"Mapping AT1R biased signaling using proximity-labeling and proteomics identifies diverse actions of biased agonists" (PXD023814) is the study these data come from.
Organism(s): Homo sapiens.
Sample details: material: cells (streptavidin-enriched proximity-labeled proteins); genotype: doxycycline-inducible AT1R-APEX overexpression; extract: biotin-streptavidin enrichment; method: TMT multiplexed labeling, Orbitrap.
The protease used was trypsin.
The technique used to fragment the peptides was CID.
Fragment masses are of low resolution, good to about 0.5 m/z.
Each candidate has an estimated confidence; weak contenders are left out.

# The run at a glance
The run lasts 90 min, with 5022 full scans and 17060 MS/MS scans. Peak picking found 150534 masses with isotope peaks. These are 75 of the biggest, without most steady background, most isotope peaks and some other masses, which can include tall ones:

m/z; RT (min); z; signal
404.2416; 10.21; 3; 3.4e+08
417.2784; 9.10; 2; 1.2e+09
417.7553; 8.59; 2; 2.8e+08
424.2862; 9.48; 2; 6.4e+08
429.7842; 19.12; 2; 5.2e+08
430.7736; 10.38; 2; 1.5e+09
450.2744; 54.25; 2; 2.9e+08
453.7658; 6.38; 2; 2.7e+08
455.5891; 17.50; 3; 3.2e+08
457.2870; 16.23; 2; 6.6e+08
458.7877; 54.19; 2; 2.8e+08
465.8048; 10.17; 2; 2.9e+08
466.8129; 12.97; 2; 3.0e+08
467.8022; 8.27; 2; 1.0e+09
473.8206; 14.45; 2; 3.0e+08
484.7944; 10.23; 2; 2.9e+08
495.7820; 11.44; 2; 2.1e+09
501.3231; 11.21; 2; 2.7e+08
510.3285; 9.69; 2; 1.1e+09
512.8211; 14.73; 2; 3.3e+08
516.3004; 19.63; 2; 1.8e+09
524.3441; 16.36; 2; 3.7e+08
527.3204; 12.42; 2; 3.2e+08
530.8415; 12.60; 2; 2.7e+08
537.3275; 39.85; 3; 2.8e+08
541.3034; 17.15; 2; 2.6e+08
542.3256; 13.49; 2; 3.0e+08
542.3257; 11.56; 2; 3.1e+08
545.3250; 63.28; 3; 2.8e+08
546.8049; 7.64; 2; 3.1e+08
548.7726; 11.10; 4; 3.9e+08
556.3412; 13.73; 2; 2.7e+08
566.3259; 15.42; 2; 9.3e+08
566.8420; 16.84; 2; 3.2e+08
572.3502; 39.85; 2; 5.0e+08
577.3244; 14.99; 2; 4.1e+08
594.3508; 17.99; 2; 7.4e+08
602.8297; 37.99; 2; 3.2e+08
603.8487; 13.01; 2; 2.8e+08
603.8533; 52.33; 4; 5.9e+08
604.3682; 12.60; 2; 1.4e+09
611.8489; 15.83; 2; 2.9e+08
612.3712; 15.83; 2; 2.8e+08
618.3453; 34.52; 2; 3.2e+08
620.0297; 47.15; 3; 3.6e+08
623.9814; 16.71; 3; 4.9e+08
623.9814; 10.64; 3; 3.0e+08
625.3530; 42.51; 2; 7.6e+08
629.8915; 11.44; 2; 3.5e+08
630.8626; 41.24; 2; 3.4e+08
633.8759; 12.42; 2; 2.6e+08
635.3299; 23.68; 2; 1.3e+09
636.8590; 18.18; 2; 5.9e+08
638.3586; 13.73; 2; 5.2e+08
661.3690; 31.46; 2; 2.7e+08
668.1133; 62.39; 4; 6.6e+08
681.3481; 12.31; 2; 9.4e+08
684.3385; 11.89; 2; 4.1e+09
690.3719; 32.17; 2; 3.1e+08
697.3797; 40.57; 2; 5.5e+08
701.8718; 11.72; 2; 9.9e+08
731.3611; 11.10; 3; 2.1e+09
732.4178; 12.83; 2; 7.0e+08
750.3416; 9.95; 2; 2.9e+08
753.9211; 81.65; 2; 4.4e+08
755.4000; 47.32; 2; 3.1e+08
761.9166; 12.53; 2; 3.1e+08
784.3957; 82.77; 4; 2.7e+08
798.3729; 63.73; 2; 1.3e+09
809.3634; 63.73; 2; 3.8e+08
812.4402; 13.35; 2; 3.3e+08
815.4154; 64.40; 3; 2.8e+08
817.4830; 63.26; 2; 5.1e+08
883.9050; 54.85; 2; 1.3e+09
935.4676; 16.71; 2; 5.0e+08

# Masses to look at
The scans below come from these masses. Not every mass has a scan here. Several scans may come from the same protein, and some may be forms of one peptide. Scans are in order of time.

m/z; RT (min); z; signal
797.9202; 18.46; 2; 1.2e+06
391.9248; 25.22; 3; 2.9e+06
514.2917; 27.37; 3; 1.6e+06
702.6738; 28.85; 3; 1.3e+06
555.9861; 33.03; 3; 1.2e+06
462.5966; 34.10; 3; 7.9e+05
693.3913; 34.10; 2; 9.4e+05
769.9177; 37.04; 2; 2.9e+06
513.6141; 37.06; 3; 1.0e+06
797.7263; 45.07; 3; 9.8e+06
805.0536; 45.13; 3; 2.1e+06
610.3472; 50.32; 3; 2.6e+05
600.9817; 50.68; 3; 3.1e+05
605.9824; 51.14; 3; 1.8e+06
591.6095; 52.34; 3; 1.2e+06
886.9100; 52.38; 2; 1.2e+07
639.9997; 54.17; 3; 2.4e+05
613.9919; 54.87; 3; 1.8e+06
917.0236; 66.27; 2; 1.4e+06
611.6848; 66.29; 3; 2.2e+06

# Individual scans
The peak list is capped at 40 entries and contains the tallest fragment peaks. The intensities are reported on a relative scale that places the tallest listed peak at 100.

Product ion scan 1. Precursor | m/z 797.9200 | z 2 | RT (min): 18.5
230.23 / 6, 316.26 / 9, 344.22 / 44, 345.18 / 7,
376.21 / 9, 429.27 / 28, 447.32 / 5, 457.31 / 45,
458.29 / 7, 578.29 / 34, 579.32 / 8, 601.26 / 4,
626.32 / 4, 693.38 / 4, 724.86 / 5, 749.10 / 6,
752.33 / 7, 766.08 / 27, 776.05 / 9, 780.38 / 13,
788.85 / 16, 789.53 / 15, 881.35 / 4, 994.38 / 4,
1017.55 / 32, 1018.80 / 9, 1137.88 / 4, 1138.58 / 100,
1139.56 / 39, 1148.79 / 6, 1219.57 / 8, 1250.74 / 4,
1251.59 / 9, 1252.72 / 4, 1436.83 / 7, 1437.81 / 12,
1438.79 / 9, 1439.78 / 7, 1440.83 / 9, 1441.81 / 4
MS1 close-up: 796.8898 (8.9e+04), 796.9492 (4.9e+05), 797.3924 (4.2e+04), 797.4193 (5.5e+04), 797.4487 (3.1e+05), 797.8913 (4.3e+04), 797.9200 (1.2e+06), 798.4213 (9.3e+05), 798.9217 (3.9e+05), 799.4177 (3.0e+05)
Matches:
#1 (+229.16)-NIPC(+57.02)TSDMAK(+229.16) [99%]
Protein: Protein transport protein Sec24C (SEC24C, P53992)
Marked peaks: a1 (316.26) | b1 (344.22) | y1 (376.21) | a2 or y2-H2O (429.27) | y2 (447.32) | b2 (457.31) | b2+i (458.29) | y3 (578.29) | y3+i (579.32) | y9^2 (626.32) | y4 (693.38) | y5 (780.38) | prec-H2O^2 (788.85) | y6 (881.35) | b7 (1017.55) | y8 (1138.58) | y8+i (1139.56) | b9 (1219.57) | y9 (1251.59) | y9+i (1252.72)

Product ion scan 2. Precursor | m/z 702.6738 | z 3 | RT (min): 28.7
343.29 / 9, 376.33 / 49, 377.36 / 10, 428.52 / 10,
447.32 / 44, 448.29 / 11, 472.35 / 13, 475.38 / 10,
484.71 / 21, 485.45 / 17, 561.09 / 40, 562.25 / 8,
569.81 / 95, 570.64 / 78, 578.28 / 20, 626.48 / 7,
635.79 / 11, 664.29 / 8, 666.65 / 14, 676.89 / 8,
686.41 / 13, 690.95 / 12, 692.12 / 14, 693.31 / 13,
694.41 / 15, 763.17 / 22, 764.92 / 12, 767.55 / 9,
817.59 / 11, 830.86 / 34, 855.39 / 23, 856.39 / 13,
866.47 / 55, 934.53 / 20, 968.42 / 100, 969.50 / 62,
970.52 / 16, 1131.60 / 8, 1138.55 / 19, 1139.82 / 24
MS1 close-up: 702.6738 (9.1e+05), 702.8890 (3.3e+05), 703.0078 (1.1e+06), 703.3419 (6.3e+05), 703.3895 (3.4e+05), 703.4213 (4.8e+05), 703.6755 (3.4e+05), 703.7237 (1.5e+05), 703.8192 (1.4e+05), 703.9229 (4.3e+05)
Compared with scan 1, this peptide measures about 511.17 Da heavier. Shared peaks include that scan's y1, y2, y8 and y9^2. Moved by the same mass: scan 1's b1 to 855.39 (b5 here), b2 to 968.42 (b6 here).
Matches:
#1 (+229.16)-C(+57.02)TSYNIPC(+57.02)TSDMAK(+229.16) [90%]
Protein: Protein transport protein Sec24C (SEC24C, P53992)
Marked peaks: y1 (376.33) | y1+i (377.36) | y2 (447.32) | y2+i (448.29) | b6^2 (484.71) | y8^2 (569.81) | b3 or y3 (578.28) | y9^2 (626.48) | b9^2 (664.29) | y11^2 or b11^2 (764.92) | b5 (855.39) | b5+i (856.39) | b6 (968.42) | b6+i (969.50) | y8 (1138.55)

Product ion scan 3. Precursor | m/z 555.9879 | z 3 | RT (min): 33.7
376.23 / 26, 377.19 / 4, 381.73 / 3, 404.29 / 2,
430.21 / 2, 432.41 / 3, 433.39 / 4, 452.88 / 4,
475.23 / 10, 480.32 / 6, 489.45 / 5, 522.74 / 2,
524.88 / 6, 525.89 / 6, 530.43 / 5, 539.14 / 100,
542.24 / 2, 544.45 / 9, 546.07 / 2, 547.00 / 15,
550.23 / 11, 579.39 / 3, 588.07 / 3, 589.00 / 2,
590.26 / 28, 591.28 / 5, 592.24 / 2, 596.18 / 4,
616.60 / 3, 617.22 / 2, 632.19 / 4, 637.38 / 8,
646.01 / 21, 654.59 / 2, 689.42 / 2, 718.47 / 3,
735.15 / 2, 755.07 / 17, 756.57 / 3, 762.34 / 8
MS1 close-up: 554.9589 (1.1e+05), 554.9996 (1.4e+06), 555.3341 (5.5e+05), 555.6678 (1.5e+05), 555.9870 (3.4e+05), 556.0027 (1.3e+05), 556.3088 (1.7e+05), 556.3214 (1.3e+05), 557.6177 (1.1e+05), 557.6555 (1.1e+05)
Matches:
#1 HNINIGITNVDVK(+229.16) [99%]
Protein: Choline/ethanolamine transporter FLVCR1 (FLVCR1, Q9Y5Y0)
Marked peaks: y1 (376.23) | y1+i (377.19) | y2 (475.23) | b10^2 (539.14) | prec-H2O^3 (550.23) | y3 (590.26) | y3+i (591.28) | b12^2 (646.01) | y4 (689.42) | b7 (762.34)

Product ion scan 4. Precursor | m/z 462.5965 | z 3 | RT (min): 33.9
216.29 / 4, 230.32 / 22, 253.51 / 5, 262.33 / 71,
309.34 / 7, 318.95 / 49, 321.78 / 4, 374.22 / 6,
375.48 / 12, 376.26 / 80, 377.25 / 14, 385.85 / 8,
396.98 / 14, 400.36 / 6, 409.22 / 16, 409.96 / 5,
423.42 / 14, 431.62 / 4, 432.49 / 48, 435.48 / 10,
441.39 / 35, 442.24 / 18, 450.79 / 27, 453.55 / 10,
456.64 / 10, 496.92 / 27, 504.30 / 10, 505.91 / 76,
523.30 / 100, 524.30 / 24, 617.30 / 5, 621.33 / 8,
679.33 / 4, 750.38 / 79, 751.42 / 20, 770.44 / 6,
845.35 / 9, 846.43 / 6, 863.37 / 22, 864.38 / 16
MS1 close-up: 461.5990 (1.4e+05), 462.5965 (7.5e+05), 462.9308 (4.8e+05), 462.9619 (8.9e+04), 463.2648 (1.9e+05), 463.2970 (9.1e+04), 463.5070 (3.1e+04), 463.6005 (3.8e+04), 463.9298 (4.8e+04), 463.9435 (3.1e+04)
Matches:
#1 (+229.16)-YLDELM(+15.99)K(+229.16) [85%]
Protein: Ras GTPase-activating-like protein IQGAP1 (IQGAP1, P46940)
Marked peaks: y2^2 (262.33) | y3^2 (318.95) | y4-H2O^2 (374.22) | y1 (376.26) | y1+i (377.25) | b5-H2O^2 (423.42) | b5^2 (432.49) | prec-H2O^3 (456.64) | b6-H2O^2 (496.92) | b6^2 (505.91) | y2 (523.30) | y2+i (524.30) | b3 (621.33) | b4 (750.38) | b4+i (751.42) | b5 (863.37)

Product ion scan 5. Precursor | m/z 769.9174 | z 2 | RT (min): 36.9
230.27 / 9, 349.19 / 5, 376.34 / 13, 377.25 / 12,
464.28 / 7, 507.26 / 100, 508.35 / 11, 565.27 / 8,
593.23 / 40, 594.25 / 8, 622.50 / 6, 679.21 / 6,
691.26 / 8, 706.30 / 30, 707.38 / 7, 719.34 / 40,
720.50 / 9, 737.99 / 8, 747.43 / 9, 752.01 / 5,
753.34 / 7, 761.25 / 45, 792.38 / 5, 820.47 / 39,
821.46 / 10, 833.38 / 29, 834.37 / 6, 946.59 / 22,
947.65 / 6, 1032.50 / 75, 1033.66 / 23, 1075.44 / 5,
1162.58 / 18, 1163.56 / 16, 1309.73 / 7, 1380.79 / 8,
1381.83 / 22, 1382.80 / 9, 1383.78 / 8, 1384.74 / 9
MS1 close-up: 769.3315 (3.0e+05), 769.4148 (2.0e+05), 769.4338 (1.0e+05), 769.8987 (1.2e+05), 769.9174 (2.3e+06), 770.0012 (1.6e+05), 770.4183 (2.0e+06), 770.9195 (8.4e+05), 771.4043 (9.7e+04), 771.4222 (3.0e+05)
Matches:
#1 (+229.16)-FSEINPDMK(+229.16) [99%]
Protein: Adhesion G protein-coupled receptor E5 (ADGRE5, P48960)
Marked peaks: a1 (349.19) | y1 (376.34) | b1 (377.25) | b2 (464.28) | y2 (507.26) | y2+i (508.35) | a3 (565.27) | b3 (593.23) | b3+i (594.25) | y3 (622.50) | b4 (706.30) | b4+i (707.38) | y4 (719.34) | y4+i (720.50) | prec-H2O^2 (761.25) | a5 (792.38) | b5 (820.47) | b5+i (821.46) | y5 (833.38) | y5+i (834.37) | y6 (946.59) | y6+i (947.65) | b7 (1032.50) | b7+i (1033.66) | y7 (1075.44) | y8 (1162.58) | b8 (1163.56)

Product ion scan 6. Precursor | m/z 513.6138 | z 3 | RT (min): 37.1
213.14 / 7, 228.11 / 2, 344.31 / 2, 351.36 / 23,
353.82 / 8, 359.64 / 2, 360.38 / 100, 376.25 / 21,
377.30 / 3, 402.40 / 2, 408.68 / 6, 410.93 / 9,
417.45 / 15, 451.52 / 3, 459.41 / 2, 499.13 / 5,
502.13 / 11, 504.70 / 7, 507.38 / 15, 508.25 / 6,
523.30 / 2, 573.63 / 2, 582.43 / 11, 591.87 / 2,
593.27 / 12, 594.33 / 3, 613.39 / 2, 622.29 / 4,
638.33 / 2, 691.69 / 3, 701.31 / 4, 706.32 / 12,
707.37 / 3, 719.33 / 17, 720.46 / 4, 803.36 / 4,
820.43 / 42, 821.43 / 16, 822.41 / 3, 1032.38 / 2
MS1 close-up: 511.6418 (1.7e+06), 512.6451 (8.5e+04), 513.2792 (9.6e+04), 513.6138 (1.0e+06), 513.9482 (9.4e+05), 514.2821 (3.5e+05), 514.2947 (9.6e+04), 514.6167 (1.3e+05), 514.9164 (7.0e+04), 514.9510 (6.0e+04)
Same neutral mass as scan 5, at another charge and at about the same time. The peaks in common include that scan's b3, b4, b5, b7, y1, y2, y3 and y4.
Matches:
#1 (+229.16)-FSEINPDMK(+229.16) [99%]
Protein: Adhesion G protein-coupled receptor E5 (ADGRE5, P48960)
Marked peaks: y4-H2O^2 (351.36) | b4^2 (353.82) | y4^2 (360.38) | y1 (376.25) | b5^2 (410.93) | y5^2 (417.45) | b6^2 (459.41) | y2 (507.38) | y2+i (508.25) | b8^2 (582.43) | b3 (593.27) | b3+i (594.33) | y3 (622.29) | y4-H2O (701.31) | b4 (706.32) | b4+i (707.37) | y4 (719.33) | y4+i (720.46) | b5-NH3 (803.36) | b5 (820.43) | b5+i (821.43) | b7 (1032.38)

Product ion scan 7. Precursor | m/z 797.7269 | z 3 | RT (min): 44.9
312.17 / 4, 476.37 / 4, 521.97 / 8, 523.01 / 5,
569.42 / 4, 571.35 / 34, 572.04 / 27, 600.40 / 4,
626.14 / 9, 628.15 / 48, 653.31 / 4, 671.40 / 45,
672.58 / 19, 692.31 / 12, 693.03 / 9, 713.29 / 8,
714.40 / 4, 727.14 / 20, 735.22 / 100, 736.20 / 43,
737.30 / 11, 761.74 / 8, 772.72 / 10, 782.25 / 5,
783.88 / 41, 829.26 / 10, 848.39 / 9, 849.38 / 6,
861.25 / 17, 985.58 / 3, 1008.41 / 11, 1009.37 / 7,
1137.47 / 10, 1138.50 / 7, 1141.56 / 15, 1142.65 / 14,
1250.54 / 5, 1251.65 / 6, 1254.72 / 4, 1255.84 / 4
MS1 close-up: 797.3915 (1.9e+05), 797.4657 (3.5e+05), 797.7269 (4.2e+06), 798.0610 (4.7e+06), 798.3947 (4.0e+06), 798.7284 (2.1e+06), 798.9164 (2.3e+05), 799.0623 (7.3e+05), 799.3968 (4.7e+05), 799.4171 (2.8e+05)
Matches:
#1 (+229.16)-VVATAPGC(+57.02)GVIEC(+57.02)IPDC(+57.02)TSR [99%]
Protein: Phosphatidylinositol 4-kinase alpha (PI4KA, P42356) (or a close relative)
Marked peaks: b9^2 (521.97) | y9^2 (569.42) | b10^2 (571.35) | b4 (600.40) | y10^2 (626.14) | b11^2 (628.15) | b5-H2O (653.31) | b5 (671.40) | b5+i (672.58) | b12^2 (692.31) | y6 (735.22) | y6+i (736.20) | b13^2 (772.72) | y13^2 (783.88) | b14^2 (829.26) | y7 (848.39) | y7+i (849.38) | y15^2 (861.25) | b8 (985.58) | y8 (1008.41) | y8+i (1009.37) | y9 (1137.47) | y9+i (1138.50) | b10 (1141.56) | y10 (1250.54) | b11 (1254.72) | b11+i (1255.84)

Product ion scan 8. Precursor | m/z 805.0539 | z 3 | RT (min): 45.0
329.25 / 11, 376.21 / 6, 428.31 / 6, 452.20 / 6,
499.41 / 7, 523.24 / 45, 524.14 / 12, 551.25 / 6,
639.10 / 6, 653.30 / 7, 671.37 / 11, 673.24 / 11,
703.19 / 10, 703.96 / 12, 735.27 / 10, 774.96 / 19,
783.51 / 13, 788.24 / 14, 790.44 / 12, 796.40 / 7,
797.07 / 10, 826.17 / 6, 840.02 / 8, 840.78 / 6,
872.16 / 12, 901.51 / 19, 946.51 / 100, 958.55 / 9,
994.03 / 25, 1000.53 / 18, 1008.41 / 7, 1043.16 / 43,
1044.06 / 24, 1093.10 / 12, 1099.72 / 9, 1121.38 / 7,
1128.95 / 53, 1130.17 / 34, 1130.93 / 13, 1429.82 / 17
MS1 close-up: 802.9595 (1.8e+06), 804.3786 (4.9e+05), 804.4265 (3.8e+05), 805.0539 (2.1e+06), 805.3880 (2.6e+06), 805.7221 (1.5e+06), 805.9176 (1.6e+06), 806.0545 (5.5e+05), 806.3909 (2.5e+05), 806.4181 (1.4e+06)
Matches: unassigned

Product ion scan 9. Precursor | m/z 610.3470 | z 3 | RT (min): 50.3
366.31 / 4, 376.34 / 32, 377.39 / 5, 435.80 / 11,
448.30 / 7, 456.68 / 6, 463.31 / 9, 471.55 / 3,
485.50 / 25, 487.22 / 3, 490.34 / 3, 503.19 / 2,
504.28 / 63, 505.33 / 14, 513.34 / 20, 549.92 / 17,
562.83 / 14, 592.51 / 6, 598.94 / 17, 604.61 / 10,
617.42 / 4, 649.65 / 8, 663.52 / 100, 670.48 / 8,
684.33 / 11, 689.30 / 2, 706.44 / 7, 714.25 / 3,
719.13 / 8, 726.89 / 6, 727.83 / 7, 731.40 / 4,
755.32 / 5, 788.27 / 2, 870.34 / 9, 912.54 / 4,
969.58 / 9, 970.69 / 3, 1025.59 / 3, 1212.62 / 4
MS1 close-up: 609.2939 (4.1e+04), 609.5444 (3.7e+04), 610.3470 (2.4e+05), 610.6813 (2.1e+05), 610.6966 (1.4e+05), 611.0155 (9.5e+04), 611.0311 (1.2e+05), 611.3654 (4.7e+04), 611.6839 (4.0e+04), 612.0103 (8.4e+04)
Matches:
#1 (+229.16)-SMPPLDVENIQK(+229.16) [99%]
Protein: Lamina-associated polypeptide 2, isoform alpha (TMPO, P42166)
Marked peaks: y4^2 (366.31) | y1 (376.34) | y1+i (377.39) | b6^2 (435.80) | b2 (448.30) | b7^2 (485.50) | y2 (504.28) | y2+i (505.33) | b8^2 (549.92) | prec-H2O^3 (604.61) | y3 (617.42) | b10^2 (663.52) | y4 (731.40) | b7 (969.58) | b7+i (970.69) | b9 (1212.62)

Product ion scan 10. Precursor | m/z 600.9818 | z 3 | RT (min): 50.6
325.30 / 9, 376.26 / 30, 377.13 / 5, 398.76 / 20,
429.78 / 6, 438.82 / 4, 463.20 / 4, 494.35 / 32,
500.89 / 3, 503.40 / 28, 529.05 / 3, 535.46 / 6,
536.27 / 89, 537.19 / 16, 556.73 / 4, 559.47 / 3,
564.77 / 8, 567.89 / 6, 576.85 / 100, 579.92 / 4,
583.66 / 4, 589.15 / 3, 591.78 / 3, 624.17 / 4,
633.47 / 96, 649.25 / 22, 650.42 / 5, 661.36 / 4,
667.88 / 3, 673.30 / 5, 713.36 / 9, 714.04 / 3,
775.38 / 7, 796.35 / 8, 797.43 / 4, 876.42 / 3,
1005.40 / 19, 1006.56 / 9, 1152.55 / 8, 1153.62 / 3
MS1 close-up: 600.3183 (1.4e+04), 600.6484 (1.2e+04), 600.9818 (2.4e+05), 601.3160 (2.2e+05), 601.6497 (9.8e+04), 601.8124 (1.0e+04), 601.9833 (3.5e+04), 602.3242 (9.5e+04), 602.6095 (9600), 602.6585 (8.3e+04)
Matches:
#1 (+229.16)-ESPTMTEFLC(+57.02)K(+229.16) [99%]
Protein: 1-acyl-sn-glycerol-3-phosphate acyltransferase epsilon (AGPAT5, Q9NUQ2)
Marked peaks: y3^2 (325.30) | y1 (376.26) | y1+i (377.13) | y4^2 (398.76) | b6-H2O^2 (429.78) | b6^2 (438.82) | y5^2 (463.20) | b7-H2O^2 (494.35) | b7^2 (503.40) | y2 (536.27) | y2+i (537.19) | b8-H2O^2 (567.89) | b8^2 (576.85) | b9^2 (633.47) | y3 (649.25) | y3+i (650.42) | b5 (775.38) | y4 (796.35) | y4+i (797.43) | b6 (876.42) | b7 (1005.40) | b7+i (1006.56) | b8 (1152.55) | b8+i (1153.62)

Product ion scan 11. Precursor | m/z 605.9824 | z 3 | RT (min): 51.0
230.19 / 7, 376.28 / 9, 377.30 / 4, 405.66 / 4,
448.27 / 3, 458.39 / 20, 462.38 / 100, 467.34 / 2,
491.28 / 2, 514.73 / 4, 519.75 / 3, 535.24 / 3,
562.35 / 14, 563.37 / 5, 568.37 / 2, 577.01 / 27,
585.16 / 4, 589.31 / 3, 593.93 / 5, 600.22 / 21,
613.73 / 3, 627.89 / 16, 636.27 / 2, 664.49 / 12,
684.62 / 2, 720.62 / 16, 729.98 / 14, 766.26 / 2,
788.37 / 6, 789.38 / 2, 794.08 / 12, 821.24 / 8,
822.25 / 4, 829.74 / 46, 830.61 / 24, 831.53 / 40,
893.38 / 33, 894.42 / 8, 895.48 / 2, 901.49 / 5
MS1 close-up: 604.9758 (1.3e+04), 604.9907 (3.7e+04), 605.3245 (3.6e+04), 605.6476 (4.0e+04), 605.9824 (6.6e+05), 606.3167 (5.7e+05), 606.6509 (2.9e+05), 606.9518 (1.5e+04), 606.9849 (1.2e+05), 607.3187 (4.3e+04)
Matches:
#1 (+229.16)-FASENDLPEWK(+229.16) and a sodium ion in place of a proton (+21.982 Da), position not fixed by the fragments [90%]
Protein: Ran-specific GTPase-activating protein (RANBP1, P43487)
Marked peaks: y1 (376.28) | b2 (448.27) | b6^2 (458.39) | b7^2 (514.73) | y6^2 (519.75) | b3 (535.24) | y2 (562.35) | y7^2 (577.01) | prec-H2O^3 (600.22) | b9^2 (627.89) | b4 (664.49) | y10^2 (720.62) | y4 (788.37) | y4+i (789.38) | y5 (901.49)

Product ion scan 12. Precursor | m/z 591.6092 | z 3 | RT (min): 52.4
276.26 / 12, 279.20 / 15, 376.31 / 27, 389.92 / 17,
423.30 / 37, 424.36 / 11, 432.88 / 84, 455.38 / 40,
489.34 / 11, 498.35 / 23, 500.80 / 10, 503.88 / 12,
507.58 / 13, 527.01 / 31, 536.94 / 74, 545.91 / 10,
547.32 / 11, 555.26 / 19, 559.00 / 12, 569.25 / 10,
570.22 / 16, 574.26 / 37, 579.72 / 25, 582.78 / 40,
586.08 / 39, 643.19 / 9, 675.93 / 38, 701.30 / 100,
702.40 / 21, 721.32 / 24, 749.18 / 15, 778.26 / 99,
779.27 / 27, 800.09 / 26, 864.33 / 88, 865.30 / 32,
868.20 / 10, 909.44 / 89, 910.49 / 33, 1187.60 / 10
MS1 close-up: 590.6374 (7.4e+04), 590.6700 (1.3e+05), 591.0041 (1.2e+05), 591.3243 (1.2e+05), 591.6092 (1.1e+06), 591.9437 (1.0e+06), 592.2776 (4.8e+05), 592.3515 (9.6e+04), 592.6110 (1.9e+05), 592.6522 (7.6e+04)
Matches:
#1 (+229.16)-QTDFGMYDYFTR [99%]
Protein: Phosphatidylinositol 4-kinase alpha (PI4KA, P42356) (or a close relative)
Marked peaks: y2 (276.26) | y3 (423.30) | y3+i (424.36) | y6^2 (432.88) | b6^2 (455.38) | y7-H2O^2 (489.34) | y7^2 (498.35) | y8^2 (527.01) | b7^2 (536.94) | y4-NH3 (569.25) | b3 (574.26) | b9^2 (675.93) | y5 (701.30) | y5+i (702.40) | b4 (721.32) | b10^2 (749.18) | b5 (778.26) | b5+i (779.27) | b11^2 (800.09) | y6 (864.33) | y6+i (865.30) | b6 (909.44) | b6+i (910.49) | b8 (1187.60)

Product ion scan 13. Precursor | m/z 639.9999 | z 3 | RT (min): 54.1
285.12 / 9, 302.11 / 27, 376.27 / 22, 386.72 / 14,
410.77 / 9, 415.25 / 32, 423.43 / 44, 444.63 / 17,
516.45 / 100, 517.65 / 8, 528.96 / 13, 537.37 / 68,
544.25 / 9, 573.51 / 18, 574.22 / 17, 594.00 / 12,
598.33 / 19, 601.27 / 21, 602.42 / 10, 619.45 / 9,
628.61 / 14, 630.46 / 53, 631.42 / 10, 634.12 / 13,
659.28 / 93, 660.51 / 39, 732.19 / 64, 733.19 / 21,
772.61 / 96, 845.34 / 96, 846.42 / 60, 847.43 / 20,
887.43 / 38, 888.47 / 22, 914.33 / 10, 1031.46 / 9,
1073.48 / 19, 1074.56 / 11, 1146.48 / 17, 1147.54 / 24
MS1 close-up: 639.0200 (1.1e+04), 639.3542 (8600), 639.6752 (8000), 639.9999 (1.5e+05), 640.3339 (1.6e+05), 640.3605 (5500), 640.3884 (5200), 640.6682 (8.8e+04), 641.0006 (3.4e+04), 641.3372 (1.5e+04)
Matches:
#1 (+229.16)-FHC(+57.02)VGGSVQDPEK(+229.16) [95%]
Protein: Neuroendocrine convertase 2 (PCSK2, P16519)
Marked peaks: y1 (376.27) | y5^2 (423.43) | b6^2 (444.63) | y7^2 (516.45) | b8^2 (537.37) | y9^2 (573.51) | b9^2 (601.27) | prec-H2O^3 (634.12) | b10^2 (659.28) | y5 (845.34) | y5+i (846.42) | b6 (887.43) | b6+i (888.47) | y7 (1031.46) | b8 (1073.48) | b8+i (1074.56)

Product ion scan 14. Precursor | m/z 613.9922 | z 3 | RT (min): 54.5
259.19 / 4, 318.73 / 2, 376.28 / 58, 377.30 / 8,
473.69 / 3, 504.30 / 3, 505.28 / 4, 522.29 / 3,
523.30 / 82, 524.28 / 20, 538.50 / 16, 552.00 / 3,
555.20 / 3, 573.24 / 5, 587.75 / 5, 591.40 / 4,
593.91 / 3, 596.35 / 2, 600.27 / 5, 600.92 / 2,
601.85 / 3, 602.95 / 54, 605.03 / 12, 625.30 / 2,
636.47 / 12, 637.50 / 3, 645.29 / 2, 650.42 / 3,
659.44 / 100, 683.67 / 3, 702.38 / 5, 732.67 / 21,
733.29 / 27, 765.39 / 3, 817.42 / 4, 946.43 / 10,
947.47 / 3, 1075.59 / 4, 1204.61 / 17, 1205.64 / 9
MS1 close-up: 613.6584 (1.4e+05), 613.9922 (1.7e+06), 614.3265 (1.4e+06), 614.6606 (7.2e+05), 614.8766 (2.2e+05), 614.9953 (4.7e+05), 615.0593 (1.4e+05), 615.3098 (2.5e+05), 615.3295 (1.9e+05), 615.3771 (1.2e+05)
Matches:
#1 (+229.16)-TLEEDEEELFK(+229.16) [99%]
Protein: Ran-specific GTPase-activating protein (RANBP1, P43487)
Marked peaks: y3^2 (318.73) | y1 (376.28) | y1+i (377.30) | b6^2 (473.69) | y2-H2O (505.28) | y2 (523.30) | y2+i (524.28) | b7^2 (538.50) | b3 (573.24) | b8-H2O^2 (593.91) | b8^2 (602.95) | y8-H2O^2 (625.30) | y3 (636.47) | y3+i (637.50) | b9-H2O^2 (650.42) | b9^2 (659.44) | b4 (702.38) | b10^2 (733.29) | y4 (765.39) | b5 (817.42) | b6 (946.43) | b6+i (947.47) | b7 (1075.59) | b8 (1204.61) | b8+i (1205.64)

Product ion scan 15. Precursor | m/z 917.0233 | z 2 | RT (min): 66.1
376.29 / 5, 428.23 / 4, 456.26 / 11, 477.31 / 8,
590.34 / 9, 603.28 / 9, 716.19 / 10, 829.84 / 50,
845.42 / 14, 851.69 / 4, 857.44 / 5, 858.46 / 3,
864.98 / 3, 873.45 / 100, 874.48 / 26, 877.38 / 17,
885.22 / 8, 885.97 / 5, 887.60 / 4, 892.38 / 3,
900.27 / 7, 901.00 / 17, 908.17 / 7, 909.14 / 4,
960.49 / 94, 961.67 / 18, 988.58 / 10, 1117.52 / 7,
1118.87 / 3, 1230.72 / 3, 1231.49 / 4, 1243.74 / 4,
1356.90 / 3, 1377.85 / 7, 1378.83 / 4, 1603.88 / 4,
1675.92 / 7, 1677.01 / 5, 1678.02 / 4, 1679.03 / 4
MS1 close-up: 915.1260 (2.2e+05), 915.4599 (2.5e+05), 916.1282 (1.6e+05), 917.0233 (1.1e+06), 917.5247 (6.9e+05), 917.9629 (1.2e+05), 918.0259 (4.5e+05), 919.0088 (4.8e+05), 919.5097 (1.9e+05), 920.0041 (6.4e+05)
Matches:
#1 (+229.16)-PEFLEDPSVLTK(+229.16) [99%]
Protein: Lamina-associated polypeptide 2, isoform alpha (TMPO, P42166)
Marked peaks: y1 (376.29) | a2 (428.23) | b2 (456.26) | y2 (477.31) | y3 (590.34) | b3 (603.28) | b5 (845.42) | y6 (873.45) | y6+i (874.48) | prec-H2O^2 (908.17) | b6 (960.49) | b6+i (961.67) | y7 (988.58) | y8 (1117.52) | y9 (1230.72) | b9 (1243.74) | y10 (1377.85) | y10+i (1378.83)

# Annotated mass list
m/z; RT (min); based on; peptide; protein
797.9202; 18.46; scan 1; (+229.16)-NIPC(+57.02)TSDMAK(+229.16); SEC24C
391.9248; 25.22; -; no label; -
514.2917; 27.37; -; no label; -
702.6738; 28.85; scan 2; (+229.16)-C(+57.02)TSYNIPC(+57.02)TSDMAK(+229.16); SEC24C
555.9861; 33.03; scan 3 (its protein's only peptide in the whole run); HNINIGITNVDVK(+229.16); FLVCR1 (rests on one peptide)
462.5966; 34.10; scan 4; (+229.16)-YLDELM(+15.99)K(+229.16); IQGAP1
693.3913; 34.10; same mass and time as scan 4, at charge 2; (+229.16)-YLDELM(+15.99)K(+229.16); IQGAP1
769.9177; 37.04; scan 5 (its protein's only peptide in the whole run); (+229.16)-FSEINPDMK(+229.16); ADGRE5 (rests on one peptide)
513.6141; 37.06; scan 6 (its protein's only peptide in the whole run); (+229.16)-FSEINPDMK(+229.16); ADGRE5 (rests on one peptide)
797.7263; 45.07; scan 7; (+229.16)-VVATAPGC(+57.02)GVIEC(+57.02)IPDC(+57.02)TSR; PI4KA (or a close relative)
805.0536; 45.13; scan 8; no label; -
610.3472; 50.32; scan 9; (+229.16)-SMPPLDVENIQK(+229.16); TMPO
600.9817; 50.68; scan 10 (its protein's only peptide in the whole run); (+229.16)-ESPTMTEFLC(+57.02)K(+229.16); AGPAT5 (rests on one peptide)
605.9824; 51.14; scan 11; (+229.16)-FASENDLPEWK(+229.16) with a sodium ion in place of a proton (+21.982 Da); the site is not settled; RANBP1
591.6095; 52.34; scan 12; (+229.16)-QTDFGMYDYFTR; PI4KA (or a close relative)
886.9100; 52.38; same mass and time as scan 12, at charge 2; (+229.16)-QTDFGMYDYFTR; PI4KA (or a close relative)
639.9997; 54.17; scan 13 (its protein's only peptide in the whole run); (+229.16)-FHC(+57.02)VGGSVQDPEK(+229.16); PCSK2 (rests on one peptide)
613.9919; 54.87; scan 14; (+229.16)-TLEEDEEELFK(+229.16); RANBP1
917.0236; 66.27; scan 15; (+229.16)-PEFLEDPSVLTK(+229.16); TMPO
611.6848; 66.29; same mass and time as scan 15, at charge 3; (+229.16)-PEFLEDPSVLTK(+229.16); TMPO

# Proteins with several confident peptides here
- Scans 1 and 2: 2 peptides of Protein transport protein Sec24C (SEC24C, P53992). These scans cover residues 376-389 of its 1094 residues.
- Scans 7 and 12: 2 peptides of Phosphatidylinositol 4-kinase alpha (PI4KA, P42356). These scans cover residues 1886-1905 and 1911-1922 of its 2102 residues. Each could also come from a close relative.
- Scans 9 and 15: 2 peptides of Lamina-associated polypeptide 2, isoform alpha (TMPO, P42166). These scans cover residues 2-13 and 399-410 of its 694 residues.
- Scans 11 and 14: 2 peptides of Ran-specific GTPase-activating protein (RANBP1, P43487). These scans cover residues 40-50 and 58-68 of its 201 residues.